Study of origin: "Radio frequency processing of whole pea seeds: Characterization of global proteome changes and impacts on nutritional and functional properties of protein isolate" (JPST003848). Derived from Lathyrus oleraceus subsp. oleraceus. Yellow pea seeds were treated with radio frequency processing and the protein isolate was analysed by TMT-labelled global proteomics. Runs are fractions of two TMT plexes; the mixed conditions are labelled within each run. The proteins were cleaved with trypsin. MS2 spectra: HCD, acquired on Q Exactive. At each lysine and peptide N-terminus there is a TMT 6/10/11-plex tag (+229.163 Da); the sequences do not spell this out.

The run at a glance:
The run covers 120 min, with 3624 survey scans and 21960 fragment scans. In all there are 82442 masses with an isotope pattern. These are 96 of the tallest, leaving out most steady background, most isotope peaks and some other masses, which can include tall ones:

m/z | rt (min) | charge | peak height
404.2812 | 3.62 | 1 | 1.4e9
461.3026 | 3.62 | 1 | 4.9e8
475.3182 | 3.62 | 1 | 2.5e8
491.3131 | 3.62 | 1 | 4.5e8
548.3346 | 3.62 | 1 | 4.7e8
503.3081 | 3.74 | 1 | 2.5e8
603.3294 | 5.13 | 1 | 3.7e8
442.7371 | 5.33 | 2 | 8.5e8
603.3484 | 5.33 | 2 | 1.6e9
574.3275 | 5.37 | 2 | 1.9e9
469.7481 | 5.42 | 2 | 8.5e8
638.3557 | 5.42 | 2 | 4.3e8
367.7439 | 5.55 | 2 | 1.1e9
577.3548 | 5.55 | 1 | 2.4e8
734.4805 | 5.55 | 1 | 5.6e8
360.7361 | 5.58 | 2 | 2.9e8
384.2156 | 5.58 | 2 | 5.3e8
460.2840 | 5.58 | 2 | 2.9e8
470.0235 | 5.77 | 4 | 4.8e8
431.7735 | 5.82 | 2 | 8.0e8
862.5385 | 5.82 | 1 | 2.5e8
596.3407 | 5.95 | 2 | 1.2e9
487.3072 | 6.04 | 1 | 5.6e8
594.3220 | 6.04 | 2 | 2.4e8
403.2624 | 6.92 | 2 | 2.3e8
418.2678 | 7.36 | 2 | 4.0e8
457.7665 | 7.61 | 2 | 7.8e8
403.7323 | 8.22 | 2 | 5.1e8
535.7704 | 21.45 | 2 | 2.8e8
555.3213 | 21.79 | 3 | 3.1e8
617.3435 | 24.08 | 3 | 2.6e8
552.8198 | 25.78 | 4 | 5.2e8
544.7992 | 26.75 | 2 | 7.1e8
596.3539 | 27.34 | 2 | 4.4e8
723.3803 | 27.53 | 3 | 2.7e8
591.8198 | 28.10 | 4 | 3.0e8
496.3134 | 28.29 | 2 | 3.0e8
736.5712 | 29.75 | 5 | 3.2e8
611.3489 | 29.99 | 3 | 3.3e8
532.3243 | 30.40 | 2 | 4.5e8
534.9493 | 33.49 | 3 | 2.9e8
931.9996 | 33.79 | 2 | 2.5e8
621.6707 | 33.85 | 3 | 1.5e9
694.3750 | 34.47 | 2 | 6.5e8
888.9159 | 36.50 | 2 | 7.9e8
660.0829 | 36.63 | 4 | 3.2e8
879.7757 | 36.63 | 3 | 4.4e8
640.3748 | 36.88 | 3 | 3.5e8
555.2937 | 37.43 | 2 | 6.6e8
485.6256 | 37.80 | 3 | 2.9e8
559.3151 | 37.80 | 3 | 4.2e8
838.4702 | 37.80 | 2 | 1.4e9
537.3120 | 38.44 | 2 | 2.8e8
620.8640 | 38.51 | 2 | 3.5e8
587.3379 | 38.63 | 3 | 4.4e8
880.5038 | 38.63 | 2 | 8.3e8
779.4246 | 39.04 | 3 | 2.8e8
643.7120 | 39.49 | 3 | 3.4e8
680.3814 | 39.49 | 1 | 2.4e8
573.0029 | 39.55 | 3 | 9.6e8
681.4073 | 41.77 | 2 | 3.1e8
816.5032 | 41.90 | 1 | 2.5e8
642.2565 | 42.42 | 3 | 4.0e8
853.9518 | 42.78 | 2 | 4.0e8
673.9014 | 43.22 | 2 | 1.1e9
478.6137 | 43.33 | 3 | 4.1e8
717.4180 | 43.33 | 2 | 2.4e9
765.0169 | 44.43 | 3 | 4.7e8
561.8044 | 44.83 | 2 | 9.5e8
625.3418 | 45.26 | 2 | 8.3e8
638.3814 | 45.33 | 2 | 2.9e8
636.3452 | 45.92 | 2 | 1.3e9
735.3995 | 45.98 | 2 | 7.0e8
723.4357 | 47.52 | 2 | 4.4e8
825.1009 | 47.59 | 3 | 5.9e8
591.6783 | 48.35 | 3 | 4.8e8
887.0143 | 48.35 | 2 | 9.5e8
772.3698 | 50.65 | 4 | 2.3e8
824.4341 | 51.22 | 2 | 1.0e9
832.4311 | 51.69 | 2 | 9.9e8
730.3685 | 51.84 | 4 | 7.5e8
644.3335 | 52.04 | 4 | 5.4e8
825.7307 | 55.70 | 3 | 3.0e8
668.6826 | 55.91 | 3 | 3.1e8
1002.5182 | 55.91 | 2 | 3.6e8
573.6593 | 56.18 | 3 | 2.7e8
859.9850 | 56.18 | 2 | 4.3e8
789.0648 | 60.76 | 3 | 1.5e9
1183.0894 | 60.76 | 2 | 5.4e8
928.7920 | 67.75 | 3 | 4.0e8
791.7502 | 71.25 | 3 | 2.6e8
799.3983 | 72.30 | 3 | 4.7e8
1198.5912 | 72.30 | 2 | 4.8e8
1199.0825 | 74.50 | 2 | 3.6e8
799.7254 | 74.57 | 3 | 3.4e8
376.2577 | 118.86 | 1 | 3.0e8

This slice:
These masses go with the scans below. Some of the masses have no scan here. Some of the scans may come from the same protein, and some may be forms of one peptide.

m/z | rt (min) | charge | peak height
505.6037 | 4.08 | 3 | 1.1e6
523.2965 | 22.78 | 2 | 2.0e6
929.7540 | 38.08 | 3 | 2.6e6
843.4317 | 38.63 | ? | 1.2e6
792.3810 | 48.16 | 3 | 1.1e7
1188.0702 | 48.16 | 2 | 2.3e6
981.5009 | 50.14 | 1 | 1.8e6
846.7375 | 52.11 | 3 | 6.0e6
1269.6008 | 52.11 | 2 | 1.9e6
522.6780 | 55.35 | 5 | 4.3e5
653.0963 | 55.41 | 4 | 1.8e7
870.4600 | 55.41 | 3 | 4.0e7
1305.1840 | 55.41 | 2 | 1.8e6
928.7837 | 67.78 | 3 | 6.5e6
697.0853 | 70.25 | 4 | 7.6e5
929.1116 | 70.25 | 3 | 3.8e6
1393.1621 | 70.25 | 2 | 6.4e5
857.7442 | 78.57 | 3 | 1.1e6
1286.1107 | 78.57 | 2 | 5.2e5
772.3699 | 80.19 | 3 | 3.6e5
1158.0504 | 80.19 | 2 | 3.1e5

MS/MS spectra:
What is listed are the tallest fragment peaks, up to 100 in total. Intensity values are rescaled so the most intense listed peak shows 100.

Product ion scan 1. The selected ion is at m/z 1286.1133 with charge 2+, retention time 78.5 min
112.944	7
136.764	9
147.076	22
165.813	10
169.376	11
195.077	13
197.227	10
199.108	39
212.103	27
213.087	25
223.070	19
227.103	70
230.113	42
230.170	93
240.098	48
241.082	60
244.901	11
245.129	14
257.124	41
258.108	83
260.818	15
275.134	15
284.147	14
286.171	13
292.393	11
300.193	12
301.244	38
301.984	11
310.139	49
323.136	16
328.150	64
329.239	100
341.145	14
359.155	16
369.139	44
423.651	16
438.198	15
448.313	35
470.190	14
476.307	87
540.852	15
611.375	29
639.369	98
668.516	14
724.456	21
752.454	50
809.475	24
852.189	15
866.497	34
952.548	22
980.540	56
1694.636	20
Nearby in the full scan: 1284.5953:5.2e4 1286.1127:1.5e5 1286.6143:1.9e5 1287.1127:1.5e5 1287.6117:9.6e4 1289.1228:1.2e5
Top candidate: VFYLGGNPETEFPETQEEQQ (confidence 90%)
Peaks accounted for: b(1) at 329.24, b(3) at 639.37, cleaved tag at 230.17, b(2) at 476.31, y(2)-NH3 at 258.11, internal-PE at 227.10, internal-PET at 328.15, b(7) at 980.54, b(4) at 752.45, internal-PET-H2O at 310.14, internal-TQ at 230.11, y(2)-H2O at 257.12, internal-PE-CO at 199.11, a(1) at 301.24, a(2) at 448.31, b(6) at 866.50, a(3) at 611.38, internal-NP at 212.10, b(5) at 809.48, y(1) at 147.08, a(7) at 952.55, a(4) at 724.46, internal-ETQ at 359.16, internal-NPE-H2O at 323.14, y(2) at 275.13, internal-FP at 245.13, internal-NPE at 341.15

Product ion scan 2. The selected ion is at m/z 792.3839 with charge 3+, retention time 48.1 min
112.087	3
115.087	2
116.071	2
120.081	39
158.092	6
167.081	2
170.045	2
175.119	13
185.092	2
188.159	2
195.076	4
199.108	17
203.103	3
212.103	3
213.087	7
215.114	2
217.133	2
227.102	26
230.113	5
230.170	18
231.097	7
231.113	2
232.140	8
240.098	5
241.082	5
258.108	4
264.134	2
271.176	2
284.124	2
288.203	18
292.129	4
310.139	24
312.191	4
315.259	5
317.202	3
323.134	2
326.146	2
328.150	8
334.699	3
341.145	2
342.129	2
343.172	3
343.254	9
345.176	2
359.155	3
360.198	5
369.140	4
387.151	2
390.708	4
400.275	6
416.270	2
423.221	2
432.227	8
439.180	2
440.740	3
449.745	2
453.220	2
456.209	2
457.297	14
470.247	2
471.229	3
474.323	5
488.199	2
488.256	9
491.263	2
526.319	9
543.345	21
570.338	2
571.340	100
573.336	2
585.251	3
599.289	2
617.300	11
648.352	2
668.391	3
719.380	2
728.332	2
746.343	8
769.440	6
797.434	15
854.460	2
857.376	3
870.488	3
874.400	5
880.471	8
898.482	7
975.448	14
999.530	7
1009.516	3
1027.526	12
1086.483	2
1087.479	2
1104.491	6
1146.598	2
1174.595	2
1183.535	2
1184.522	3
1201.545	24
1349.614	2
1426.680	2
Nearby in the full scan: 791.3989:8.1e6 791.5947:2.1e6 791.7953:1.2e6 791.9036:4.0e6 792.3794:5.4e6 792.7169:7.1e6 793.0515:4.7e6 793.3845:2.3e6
Top candidate: LGGNPETEFPETQEEQQGR (confidence 99%)
Peaks accounted for: b(4) at 571.34, imm. F at 120.08, internal-PE at 227.10, y(10) at 1201.55, internal-PET-H2O at 310.14, a(4) at 543.35, cleaved tag at 230.17, internal-PE-CO at 199.11, b(6) at 797.43, y(8) at 975.45, b(3) at 457.30, y(1) at 175.12, b(8) at 1027.53, y(5) at 617.30, b(1) at 343.25, y(4) at 488.26, b(7)-H2O at 880.47, y(2) at 232.14, y(6) at 746.34, internal-PET at 328.15, b(7) at 898.48, internal-ET at 231.10, a(8) at 999.53, internal-ET-H2O at 213.09, a(6) at 769.44, y(1)-NH3 at 158.09, b(2) at 400.28, y(9) at 1104.49, internal-QE-H2O at 240.10, y(3) at 360.20, a(1) at 315.26, y(7) at 874.40, internal-TQ at 230.11, internal-QE at 258.11, internal-QEE-H2O at 369.14, internal-ET-CO at 203.10, y(3)-NH3 at 343.17, y(7)-NH3 at 857.38, internal-NP at 212.10, a(7) at 870.49, y(10)-NH3 at 1184.52, imm. R-NH3 at 112.09, internal-ETQ at 359.16, y(4)-NH3 at 471.23, b(5) at 668.39, b(8)-H2O at 1009.52, internal-PETQE at 585.25, b(9) at 1174.60, y(5)-H2O at 599.29, y(9)-H2O isotope at 1087.48, y(9)-H2O at 1086.48, internal-NPE at 341.15, y(2)-NH3 at 215.11, internal-PETQ at 456.21, y(4)-H2O at 470.25, internal-QEE at 387.15, a(9) at 1146.60, internal-GGNP at 326.15, internal-NPE-H2O at 323.13, internal-ETQE at 488.20, y(10)-H2O at 1183.54, y(6)-H2O at 728.33

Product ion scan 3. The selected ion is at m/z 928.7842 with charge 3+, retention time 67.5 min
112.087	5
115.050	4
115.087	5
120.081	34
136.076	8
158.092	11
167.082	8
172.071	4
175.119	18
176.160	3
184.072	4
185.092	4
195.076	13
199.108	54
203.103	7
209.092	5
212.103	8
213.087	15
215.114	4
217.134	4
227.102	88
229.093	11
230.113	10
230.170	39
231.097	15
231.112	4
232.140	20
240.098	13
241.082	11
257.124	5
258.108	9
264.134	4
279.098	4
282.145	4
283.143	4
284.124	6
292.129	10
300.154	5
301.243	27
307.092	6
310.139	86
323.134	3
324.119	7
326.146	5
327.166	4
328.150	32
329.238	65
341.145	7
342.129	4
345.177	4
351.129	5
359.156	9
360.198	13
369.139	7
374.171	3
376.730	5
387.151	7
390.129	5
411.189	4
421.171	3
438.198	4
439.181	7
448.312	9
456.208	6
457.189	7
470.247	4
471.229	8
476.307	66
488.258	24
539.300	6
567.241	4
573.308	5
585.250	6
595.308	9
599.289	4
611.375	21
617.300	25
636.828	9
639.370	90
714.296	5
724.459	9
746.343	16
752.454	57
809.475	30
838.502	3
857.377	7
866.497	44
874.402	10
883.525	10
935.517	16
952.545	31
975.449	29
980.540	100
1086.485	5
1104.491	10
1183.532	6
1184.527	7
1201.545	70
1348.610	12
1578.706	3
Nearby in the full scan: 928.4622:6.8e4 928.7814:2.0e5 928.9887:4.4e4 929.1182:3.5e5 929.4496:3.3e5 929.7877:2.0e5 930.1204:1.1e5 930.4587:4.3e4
Against scan 1, this peptide measures about 213.12 Da heavier. The peaks in common include scan 1's b(1), b(2), b(3), b(4), b(5), b(6) and b(7). Shifted by that mass: scan 1's y(1) to 360.20 (y(3) here), y(2) to 488.26 (y(4) here).
Top candidate: VFYLGGNPETEFPETQEEQQGR (confidence 99%)
Peaks accounted for: b(7) at 980.54, b(3) at 639.37, internal-PE at 227.10, internal-PET-H2O at 310.14, y(10) at 1201.55, b(2) at 476.31, b(1) at 329.24, b(4) at 752.45, internal-PE-CO at 199.11, b(6) at 866.50, cleaved tag at 230.17, imm. F at 120.08, internal-PET at 328.15, a(7) at 952.55, b(5) at 809.48, y(8) at 975.45, a(1) at 301.24, y(5) at 617.30, y(4) at 488.26, a(3) at 611.38, y(2) at 232.14, y(1) at 175.12, y(6) at 746.34, internal-ET-H2O at 213.09, internal-ET at 231.10, internal-QE-H2O at 240.10, y(3) at 360.20, y(11) at 1348.61, y(1)-NH3 at 158.09, internal-GGN at 229.09, internal-TQ at 230.11, y(9) at 1104.49, y(7) at 874.40, a(2) at 448.31, a(4) at 724.46, internal-QE at 258.11, internal-ETQ at 359.16, internal-NP at 212.10, imm. Y at 136.08, y(4)-NH3 at 471.23, internal-PETE at 457.19, internal-ET-CO at 203.10, internal-QEE-H2O at 369.14, y(10)-NH3 at 1184.53, internal-QEE at 387.15, internal-NPE at 341.15, y(7)-NH3 at 857.38, y(10)-H2O at 1183.53, internal-PETQE at 585.25, internal-PETQ at 456.21, imm. R-NH3 at 112.09, y(9)-H2O at 1086.49, internal-PE-H2O at 209.09, internal-GGNP at 326.15, internal-QQ at 257.12, internal-PETQEE at 714.30, y(2)-NH3 at 215.11, y(5)-H2O at 599.29, y(4)-H2O at 470.25, internal-GG at 115.05, internal-GN at 172.07, internal-NPE-H2O at 323.13, internal-EFP at 374.17, y(13) at 1578.71, a(6) at 838.50

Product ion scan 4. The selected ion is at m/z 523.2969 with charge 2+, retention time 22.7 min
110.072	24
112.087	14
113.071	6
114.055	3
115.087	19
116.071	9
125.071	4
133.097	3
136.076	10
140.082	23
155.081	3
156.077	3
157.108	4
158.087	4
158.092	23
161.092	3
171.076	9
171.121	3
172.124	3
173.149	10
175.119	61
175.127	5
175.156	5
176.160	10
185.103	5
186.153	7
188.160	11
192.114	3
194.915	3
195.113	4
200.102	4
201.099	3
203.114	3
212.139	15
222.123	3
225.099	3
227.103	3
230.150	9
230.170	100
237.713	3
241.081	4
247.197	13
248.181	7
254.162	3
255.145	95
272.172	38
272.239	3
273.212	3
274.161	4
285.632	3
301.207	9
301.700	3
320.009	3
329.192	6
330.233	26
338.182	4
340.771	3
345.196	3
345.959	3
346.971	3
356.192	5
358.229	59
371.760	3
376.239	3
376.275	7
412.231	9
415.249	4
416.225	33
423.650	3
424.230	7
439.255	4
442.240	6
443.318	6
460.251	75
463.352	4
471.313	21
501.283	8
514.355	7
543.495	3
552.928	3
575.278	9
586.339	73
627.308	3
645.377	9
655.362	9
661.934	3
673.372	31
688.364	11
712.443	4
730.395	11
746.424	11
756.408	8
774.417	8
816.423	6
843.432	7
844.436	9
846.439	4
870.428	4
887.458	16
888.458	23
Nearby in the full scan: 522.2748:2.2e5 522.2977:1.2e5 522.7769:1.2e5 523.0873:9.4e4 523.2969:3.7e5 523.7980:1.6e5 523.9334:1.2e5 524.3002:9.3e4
Top candidate: QLDSTPR (confidence 99%)
Peaks accounted for: cleaved tag at 230.17, y(2)-NH3 at 255.15, y(4) at 460.25, b(3) at 586.34, y(1) at 175.12, b(1) at 358.23, y(2) at 272.17, b(4) at 673.37, a(1) at 330.23, y(1)-NH3 at 158.09, b(2) at 471.31, imm. R-NH3 at 112.09, a(5) at 746.42, y(6) at 688.36, a(4) at 645.38, b(4)-H2O at 655.36, y(5) at 575.28, b(5)-H2O at 756.41, b(5) at 774.42, y(4)-H2O at 442.24, a(2) at 443.32, y(3)-NH3 at 356.19, y(1)-H2O at 157.11, y(2)-H2O at 254.16

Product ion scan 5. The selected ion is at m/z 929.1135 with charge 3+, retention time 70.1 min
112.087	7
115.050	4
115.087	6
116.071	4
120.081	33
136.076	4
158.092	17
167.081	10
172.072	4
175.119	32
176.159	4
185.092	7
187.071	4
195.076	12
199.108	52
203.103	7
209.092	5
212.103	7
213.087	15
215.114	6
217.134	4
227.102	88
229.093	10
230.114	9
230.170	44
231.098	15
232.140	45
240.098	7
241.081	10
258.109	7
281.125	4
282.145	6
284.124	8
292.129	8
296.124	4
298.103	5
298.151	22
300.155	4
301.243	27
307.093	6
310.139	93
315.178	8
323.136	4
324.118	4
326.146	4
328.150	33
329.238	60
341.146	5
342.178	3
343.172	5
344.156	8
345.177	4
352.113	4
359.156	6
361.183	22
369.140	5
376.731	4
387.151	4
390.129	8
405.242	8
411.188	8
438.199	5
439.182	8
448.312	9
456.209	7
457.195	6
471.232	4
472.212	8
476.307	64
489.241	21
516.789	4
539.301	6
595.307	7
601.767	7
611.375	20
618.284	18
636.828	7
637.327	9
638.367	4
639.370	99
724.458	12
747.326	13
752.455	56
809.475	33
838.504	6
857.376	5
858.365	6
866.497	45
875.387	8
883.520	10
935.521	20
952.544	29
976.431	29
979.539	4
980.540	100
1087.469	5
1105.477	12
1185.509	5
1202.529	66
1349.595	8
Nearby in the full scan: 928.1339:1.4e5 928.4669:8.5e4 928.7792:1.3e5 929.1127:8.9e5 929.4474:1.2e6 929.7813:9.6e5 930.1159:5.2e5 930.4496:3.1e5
Compared with scan 3, this peptide measures about 0.99 Da heavier. Recurring here: that scan's b(2), b(3), b(4), b(5), b(6), b(7), y(1) and y(2). Shifted by that mass: that scan's y(3) to 361.18, y(4) to 489.24, y(5) to 618.28, y(6) to 747.33, y(7) to 875.39.
Top candidate: VFYLGGNPETEFPETQEEQQ(deam)GR (confidence 99%)
Peaks accounted for: b(7) at 980.54, b(3) at 639.37, internal-PET-H2O at 310.14, internal-PE at 227.10, y(10) at 1202.53, b(2) at 476.31, b(1) at 329.24, b(4) at 752.46, internal-PE-CO at 199.11, y(2) at 232.14, b(6) at 866.50, cleaved tag at 230.17, imm. F at 120.08, b(5) at 809.48, internal-PET at 328.15, y(1) at 175.12, y(8) at 976.43, a(7) at 952.54, a(1) at 301.24, y(3) at 361.18, y(4) at 489.24, a(3) at 611.38, y(5) at 618.28, y(1)-NH3 at 158.09, internal-ET at 231.10, internal-ET-H2O at 213.09, y(6) at 747.33, a(4) at 724.46, y(9) at 1105.48, internal-GGN at 229.09, a(2) at 448.31, internal-TQ at 230.11, y(11) at 1349.60, y(7) at 875.39, y(3)-NH3 at 344.16, y(4)-NH3 at 472.21, imm. R-NH3 at 112.09, internal-ET-CO at 203.10, y(10)²⁺ at 601.77, internal-QE at 258.11, internal-NP at 212.10, internal-QE-H2O at 240.10, internal-PETQ at 456.21, y(7)-NH3 at 858.37, internal-ETQ at 359.16, internal-PETE at 457.20, a(6) at 838.50, y(2)-NH3 at 215.11, internal-PE-H2O at 209.09, internal-QEE-H2O at 369.14, y(7)-H2O at 857.38, y(9)-H2O at 1087.47, internal-NPE at 341.15, y(7)²⁺ at 438.20, y(3)-H2O at 343.17, y(10)-NH3 at 1185.51, imm. Y at 136.08, internal-Q(deam)G at 187.07, y(4)-H2O at 471.23, internal-QEE at 387.15, internal-NPE-H2O at 323.14, internal-GGNP at 326.15, internal-GN at 172.07, internal-GG at 115.05, internal-LGGN at 342.18

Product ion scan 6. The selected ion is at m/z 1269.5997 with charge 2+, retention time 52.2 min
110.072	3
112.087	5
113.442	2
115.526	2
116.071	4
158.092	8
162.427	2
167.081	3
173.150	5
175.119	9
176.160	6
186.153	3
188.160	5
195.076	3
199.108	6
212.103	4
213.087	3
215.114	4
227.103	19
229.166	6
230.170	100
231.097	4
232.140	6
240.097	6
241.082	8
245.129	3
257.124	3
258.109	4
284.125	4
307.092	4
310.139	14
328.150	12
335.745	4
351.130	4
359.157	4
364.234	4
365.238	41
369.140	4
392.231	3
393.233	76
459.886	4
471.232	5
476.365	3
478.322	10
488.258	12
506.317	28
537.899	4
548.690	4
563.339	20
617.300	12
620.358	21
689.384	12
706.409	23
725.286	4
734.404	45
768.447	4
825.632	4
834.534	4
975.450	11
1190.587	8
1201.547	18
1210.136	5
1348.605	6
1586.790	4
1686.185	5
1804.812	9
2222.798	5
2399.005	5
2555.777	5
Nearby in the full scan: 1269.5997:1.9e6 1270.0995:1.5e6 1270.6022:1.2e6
Against scan 2, this peptide measures about 163.05 Da heavier. Recurring here: scan 2's y(1), y(2), y(4), y(5), y(8) and y(10). Shifted by that mass: that scan's b(1) to 506.32 (b(2) here), b(2) to 563.34 (b(3) here), b(3) to 620.36 (b(4) here), b(4) to 734.40 (b(5) here), b(8) to 1190.59 (b(9) here).
Top candidate: YLGGNPETEFPETQEEQQGR (confidence 99%)
Peaks accounted for: cleaved tag at 230.17, b(1) at 393.23, b(5) at 734.40, a(1) at 365.24, b(2) at 506.32, a(5) at 706.41, b(4) at 620.36, b(3) at 563.34, internal-PE at 227.10, y(10) at 1201.55, internal-PET-H2O at 310.14, internal-PET at 328.15, y(5) at 617.30, y(4) at 488.26, y(8) at 975.45, a(2) at 478.32, y(1) at 175.12, y(15) at 1804.81, b(9) at 1190.59, y(1)-NH3 at 158.09, y(2) at 232.14, internal-PE-CO at 199.11, internal-QE-H2O at 240.10, y(11) at 1348.61, y(4)-NH3 at 471.23, imm. R-NH3 at 112.09, internal-NP at 212.10, internal-QE at 258.11, y(2)-NH3 at 215.11, internal-ETQ at 359.16, internal-ET at 231.10, internal-QQ at 257.12, internal-FP at 245.13, internal-ET-H2O at 213.09

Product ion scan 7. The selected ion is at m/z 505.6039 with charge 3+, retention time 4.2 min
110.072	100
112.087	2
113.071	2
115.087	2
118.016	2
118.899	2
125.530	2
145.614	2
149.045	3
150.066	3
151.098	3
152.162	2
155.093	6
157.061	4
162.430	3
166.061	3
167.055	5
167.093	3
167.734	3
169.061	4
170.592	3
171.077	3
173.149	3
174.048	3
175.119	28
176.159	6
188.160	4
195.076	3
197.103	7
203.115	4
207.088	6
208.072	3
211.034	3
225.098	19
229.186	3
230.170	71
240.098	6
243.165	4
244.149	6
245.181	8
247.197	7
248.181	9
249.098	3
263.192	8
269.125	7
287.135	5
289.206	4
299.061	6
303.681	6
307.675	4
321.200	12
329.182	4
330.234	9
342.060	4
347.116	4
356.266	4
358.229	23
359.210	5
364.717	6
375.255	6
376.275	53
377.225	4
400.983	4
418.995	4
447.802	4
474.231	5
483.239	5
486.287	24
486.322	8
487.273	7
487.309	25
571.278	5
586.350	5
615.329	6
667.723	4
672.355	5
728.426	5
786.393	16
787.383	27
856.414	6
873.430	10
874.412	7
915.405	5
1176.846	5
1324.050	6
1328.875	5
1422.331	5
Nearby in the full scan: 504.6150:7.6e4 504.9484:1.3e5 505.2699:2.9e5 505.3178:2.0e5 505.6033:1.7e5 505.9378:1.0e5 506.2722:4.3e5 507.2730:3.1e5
Top candidate: QQQ(deam)GDSHQK (confidence 75%); or QQ(deam)QGDSHQK (confidence 20%)
The site of the modification is ambiguous.
Peaks accounted for (best match): imm. H at 110.07, cleaved tag at 230.17, y(1) at 376.28, b(5) at 787.38, y(2)-NH3 at 487.31, b(2) at 486.29, b(1) at 358.23, internal-SH at 225.10, y(3)²⁺ at 321.20, a(1) at 330.23, y(2)-H2O at 486.32, b(6) at 874.41, internal-SH-CO at 197.10, y(4)²⁺ at 364.72, internal-SH-H2O at 207.09, b(3) at 615.33, y(4) at 728.43, b(4) at 672.36

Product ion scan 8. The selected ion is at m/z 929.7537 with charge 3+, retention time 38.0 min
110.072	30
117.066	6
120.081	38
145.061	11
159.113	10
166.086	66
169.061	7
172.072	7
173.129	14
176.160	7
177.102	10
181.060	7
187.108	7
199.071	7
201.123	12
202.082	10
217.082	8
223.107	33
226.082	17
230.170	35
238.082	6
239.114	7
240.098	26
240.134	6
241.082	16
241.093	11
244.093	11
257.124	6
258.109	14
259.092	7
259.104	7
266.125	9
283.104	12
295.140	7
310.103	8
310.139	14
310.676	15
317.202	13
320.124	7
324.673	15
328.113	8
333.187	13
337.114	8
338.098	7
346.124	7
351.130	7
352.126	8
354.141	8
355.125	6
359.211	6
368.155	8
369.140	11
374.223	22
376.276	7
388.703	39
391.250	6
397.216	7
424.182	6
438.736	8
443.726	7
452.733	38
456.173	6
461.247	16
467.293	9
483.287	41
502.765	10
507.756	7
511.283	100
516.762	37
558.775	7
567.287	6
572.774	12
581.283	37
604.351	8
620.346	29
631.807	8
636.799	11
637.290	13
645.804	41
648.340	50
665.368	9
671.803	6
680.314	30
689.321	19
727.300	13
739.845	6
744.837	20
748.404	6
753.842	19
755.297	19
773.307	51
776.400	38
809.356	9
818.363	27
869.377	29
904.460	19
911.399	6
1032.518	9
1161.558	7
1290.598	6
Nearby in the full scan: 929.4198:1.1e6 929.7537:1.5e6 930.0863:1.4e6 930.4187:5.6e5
Top candidate: SGHHQQEEESEEQNEGNSVLSGF (confidence 90%)
Peaks accounted for: b(3) at 511.28, y(1) at 166.09, b(4) at 648.34, a(3) at 483.29, b(5)²⁺ at 388.70, b(5) at 776.40, b(6)²⁺ at 452.73, imm. F at 120.08, cleaved tag at 230.17, y(2) at 223.11, imm. H at 110.07, a(4) at 620.35, b(2) at 374.22, b(6) at 904.46, b(4)²⁺ at 324.67, y(3) at 310.14, b(9)-H2O²⁺ at 637.29, b(1) at 317.20, b(8)-H2O²⁺ at 572.77, internal-GNS-H2O at 241.09, internal-EES-H2O at 328.11, internal-GNS at 259.10, internal-EES at 346.12, b(6)-H2O²⁺ at 443.73, a(5) at 748.40

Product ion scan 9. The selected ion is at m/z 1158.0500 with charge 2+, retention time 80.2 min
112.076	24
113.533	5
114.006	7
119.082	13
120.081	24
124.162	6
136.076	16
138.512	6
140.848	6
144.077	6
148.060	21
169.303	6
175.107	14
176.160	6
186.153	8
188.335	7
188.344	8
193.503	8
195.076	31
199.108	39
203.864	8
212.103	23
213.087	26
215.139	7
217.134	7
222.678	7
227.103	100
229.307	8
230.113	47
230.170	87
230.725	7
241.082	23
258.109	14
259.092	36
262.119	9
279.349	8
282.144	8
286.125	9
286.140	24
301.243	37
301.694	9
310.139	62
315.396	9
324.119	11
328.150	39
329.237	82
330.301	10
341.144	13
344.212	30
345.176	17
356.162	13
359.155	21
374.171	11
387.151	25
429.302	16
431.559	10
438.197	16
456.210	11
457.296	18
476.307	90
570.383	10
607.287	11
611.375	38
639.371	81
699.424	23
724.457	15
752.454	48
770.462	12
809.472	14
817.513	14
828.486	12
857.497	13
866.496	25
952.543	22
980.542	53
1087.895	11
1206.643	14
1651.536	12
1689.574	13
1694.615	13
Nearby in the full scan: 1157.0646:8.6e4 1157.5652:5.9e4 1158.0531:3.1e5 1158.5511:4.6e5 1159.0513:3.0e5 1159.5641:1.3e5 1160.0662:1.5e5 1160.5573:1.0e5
Relative to scan 1, this peptide measures about 256.13 Da lighter. The peaks in common include scan 1's b(1), b(2), b(3), b(4), b(5), b(6) and b(7).
Top candidate: VFYLGGNPETEFPETQEE (confidence 99%)
Peaks accounted for: b(2) at 476.31, cleaved tag at 230.17, b(1) at 329.24, b(3) at 639.37, internal-PET-H2O at 310.14, b(7) at 980.54, b(4) at 752.45, internal-PET at 328.15, a(3) at 611.38, a(1) at 301.24, y(2)-H2O at 259.09, y(3)-H2O at 387.15, b(6) at 866.50, imm. F at 120.08, a(7) at 952.54, internal-ETQ at 359.16, y(1) at 148.06, imm. Y at 136.08, a(4) at 724.46, b(9) at 1206.64, b(5) at 809.47, internal-EFP-H2O at 356.16, internal-NPE at 341.14, internal-PETQ at 456.21, internal-EFP at 374.17

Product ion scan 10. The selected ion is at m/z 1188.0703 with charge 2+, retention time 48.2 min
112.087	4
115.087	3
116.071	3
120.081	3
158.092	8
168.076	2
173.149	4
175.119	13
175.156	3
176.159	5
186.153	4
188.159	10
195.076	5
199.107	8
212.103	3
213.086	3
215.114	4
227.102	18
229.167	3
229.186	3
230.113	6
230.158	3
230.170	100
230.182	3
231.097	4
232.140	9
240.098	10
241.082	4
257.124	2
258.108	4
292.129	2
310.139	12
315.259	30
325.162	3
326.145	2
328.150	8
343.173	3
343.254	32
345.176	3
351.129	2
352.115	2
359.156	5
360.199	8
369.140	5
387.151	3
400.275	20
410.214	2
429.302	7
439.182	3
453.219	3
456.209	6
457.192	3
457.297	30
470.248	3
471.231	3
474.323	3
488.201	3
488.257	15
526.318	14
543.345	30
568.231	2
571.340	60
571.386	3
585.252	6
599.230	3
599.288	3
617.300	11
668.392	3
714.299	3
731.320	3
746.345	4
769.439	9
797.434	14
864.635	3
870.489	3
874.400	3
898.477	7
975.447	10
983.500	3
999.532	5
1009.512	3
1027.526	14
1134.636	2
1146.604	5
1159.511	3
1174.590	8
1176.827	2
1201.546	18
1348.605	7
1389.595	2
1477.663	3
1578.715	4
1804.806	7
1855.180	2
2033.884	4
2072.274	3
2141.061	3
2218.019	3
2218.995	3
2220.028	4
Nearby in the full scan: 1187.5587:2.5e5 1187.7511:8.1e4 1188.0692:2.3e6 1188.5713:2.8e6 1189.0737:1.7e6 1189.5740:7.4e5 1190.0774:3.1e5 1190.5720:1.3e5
Same neutral mass as scan 2, at another charge and at about the same time. Shared peaks include that scan's y(2), y(3), y(4), y(5), y(6), y(7), y(8) and y(10).
Top candidate: LGGNPETEFPETQEEQQGR (confidence 99%)
Peaks accounted for: cleaved tag at 230.17, b(4) at 571.34, b(1) at 343.25, a(1) at 315.26, a(4) at 543.35, b(3) at 457.30, b(2) at 400.28, internal-PE at 227.10, y(10) at 1201.55, y(4) at 488.26, b(6) at 797.43, b(8) at 1027.53, y(1) at 175.12, internal-PET-H2O at 310.14, y(5) at 617.30, internal-QE-H2O at 240.10, y(8) at 975.45, a(6) at 769.44, y(2) at 232.14, y(3) at 360.20, internal-PET at 328.15, b(9) at 1174.59, y(1)-NH3 at 158.09, internal-PE-CO at 199.11, a(3) at 429.30, y(11) at 1348.61, b(7) at 898.48, y(15) at 1804.81, internal-TQ at 230.11, internal-PETQE at 585.25, internal-PETQ at 456.21, a(8) at 999.53, internal-QEE-H2O at 369.14, a(9) at 1146.60, internal-ETQ at 359.16, imm. R-NH3 at 112.09, y(2)-NH3 at 215.11, y(13) at 1578.72, internal-QE at 258.11, internal-ET at 231.10, y(6) at 746.35, internal-QEE at 387.15, y(7) at 874.40, b(8)-H2O at 1009.51, imm. F at 120.08, y(3)-NH3 at 343.17, y(4)-H2O at 470.25, b(5) at 668.39, a(7) at 870.49, internal-ET-H2O at 213.09, internal-PETE at 457.19, y(12) at 1477.66, internal-NP at 212.10, internal-PETQEE at 714.30, y(5)-H2O at 599.29, y(4)-NH3 at 471.23, internal-ETQE at 488.20, internal-GGNP at 326.15, internal-QQ at 257.12

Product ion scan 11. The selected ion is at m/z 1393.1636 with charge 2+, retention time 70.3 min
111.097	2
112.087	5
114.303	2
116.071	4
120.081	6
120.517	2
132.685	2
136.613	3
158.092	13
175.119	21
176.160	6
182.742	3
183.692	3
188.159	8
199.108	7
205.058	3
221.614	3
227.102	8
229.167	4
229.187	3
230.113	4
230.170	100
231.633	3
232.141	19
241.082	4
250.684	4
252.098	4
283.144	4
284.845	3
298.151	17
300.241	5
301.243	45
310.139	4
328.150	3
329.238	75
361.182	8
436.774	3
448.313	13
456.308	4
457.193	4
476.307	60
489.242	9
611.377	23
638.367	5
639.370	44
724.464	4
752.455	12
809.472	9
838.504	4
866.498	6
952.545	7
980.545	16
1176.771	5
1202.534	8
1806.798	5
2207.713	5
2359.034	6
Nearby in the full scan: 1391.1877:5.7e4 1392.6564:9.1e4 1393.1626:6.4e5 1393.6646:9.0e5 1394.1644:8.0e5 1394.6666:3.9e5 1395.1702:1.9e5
The same neutral mass as scan 5, in a different charge state and at about the same time. Shared peaks include that scan's b(5), b(6), b(7), y(1), y(2), y(3), y(4) and y(10).
Top candidate: VFYLGGNPETEFPETQEEQQ(deam)GR (confidence 98%)
Peaks accounted for: cleaved tag at 230.17, b(1) at 329.24, b(2) at 476.31, a(1) at 301.24, b(3) at 639.37, a(3) at 611.38, y(1) at 175.12, y(2) at 232.14, b(7) at 980.55, a(2) at 448.31, y(1)-NH3 at 158.09, b(4) at 752.46, y(4) at 489.24, b(5) at 809.47, internal-PE at 227.10, y(3) at 361.18, y(10) at 1202.53, a(7) at 952.55, internal-PE-CO at 199.11, imm. F at 120.08, b(6) at 866.50, imm. R-NH3 at 112.09, a(4) at 724.46, a(6) at 838.50, internal-PETE at 457.19, internal-TQ at 230.11, internal-PET-H2O at 310.14, internal-PET at 328.15

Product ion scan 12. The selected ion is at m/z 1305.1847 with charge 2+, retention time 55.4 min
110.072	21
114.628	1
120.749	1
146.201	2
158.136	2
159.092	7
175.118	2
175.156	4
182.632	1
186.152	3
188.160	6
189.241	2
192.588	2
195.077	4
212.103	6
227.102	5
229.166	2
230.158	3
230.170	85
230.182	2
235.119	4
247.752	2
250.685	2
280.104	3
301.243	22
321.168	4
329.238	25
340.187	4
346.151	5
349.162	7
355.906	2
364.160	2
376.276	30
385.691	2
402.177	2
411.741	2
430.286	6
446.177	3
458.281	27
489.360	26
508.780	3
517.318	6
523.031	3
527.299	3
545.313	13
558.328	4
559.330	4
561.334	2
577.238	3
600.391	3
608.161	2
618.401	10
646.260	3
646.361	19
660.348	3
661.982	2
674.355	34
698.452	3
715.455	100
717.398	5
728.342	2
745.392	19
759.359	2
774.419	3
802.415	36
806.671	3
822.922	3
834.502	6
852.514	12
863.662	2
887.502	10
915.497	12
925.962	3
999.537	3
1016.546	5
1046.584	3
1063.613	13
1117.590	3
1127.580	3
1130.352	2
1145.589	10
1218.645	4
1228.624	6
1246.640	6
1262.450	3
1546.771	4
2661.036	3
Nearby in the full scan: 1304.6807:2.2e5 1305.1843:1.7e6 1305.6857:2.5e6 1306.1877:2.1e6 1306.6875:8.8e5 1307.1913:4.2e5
Top candidate: VESEAGLTETWNPNHPELK (confidence 99%)
Peaks accounted for: y(4) at 715.46, cleaved tag at 230.17, b(6) at 802.42, b(4) at 674.36, y(1) at 376.28, b(2) at 458.28, y(2) at 489.36, b(1) at 329.24, a(1) at 301.24, imm. H at 110.07, a(4) at 646.36, b(5) at 745.39, b(3) at 545.31, y(7) at 1063.61, b(7) at 915.50, y(5) at 852.51, a(7) at 887.50, y(3) at 618.40, b(9) at 1145.59, internal-PNH at 349.16, imm. W at 159.09, a(2) at 430.29, a(3) at 517.32, b(10) at 1246.64, y(5)-H2O at 834.50, b(10)-H2O at 1228.62, internal-NP at 212.10, internal-PE at 227.10, b(8) at 1016.55, internal-HPE-H2O at 346.15, a(5) at 717.40, b(12) at 1546.77, internal-HP at 235.12, internal-PEL at 340.19, a(10) at 1218.65, b(3)-H2O at 527.30, b(9)-H2O at 1127.58, y(7)-NH3 at 1046.58, a(9) at 1117.59, y(3)-H2O at 600.39, a(6) at 774.42, internal-HPE at 364.16, internal-TWN at 402.18

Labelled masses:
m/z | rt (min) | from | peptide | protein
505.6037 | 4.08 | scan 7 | QQQ(deam)GDSHQK (site uncertain) | LEGJ
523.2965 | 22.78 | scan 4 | QLDSTPR | LEGJ (or a close relative)
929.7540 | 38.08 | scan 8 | SGHHQQEEESEEQNEGNSVLSGF | LEGJ
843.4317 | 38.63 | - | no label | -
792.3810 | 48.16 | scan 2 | LGGNPETEFPETQEEQQGR | LEGJ (or a close relative)
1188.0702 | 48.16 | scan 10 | LGGNPETEFPETQEEQQGR | LEGJ (or a close relative)
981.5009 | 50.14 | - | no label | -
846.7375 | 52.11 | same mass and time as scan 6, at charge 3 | YLGGNPETEFPETQEEQQGR | LEGJ (or a close relative)
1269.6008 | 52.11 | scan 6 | YLGGNPETEFPETQEEQQGR | LEGJ (or a close relative)
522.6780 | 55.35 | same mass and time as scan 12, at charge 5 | VESEAGLTETWNPNHPELK | LEGJ
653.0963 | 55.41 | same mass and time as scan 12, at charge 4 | VESEAGLTETWNPNHPELK | LEGJ
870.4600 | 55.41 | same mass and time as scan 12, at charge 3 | VESEAGLTETWNPNHPELK | LEGJ
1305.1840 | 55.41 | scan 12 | VESEAGLTETWNPNHPELK | LEGJ
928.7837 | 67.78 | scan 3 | VFYLGGNPETEFPETQEEQQGR | LEGJ (or a close relative)
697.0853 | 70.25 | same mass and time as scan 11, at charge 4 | VFYLGGNPETEFPETQEEQQ(deam)GR | LEGJ (or a close relative)
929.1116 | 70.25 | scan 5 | VFYLGGNPETEFPETQEEQQ(deam)GR | LEGJ (or a close relative)
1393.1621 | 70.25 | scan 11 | VFYLGGNPETEFPETQEEQQ(deam)GR | LEGJ (or a close relative)
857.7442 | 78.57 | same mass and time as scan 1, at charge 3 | VFYLGGNPETEFPETQEEQQ | LEGJ (or a close relative)
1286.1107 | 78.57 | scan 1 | VFYLGGNPETEFPETQEEQQ | LEGJ (or a close relative)
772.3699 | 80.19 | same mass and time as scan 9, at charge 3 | VFYLGGNPETEFPETQEE | LEGJ (or a close relative)
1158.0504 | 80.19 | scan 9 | VFYLGGNPETEFPETQEE | LEGJ (or a close relative)

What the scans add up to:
- Scans 1, 2, 3, 4, 5, 6, 7, 8, 9, 10, 11 and 12: 9 peptides of Legumin J (LEGJ, P05692). These scans cover residues 47-65, 127-135, 177-205 and 218-240 of its 503 residues. 6 of the peptides could also come from a close relative.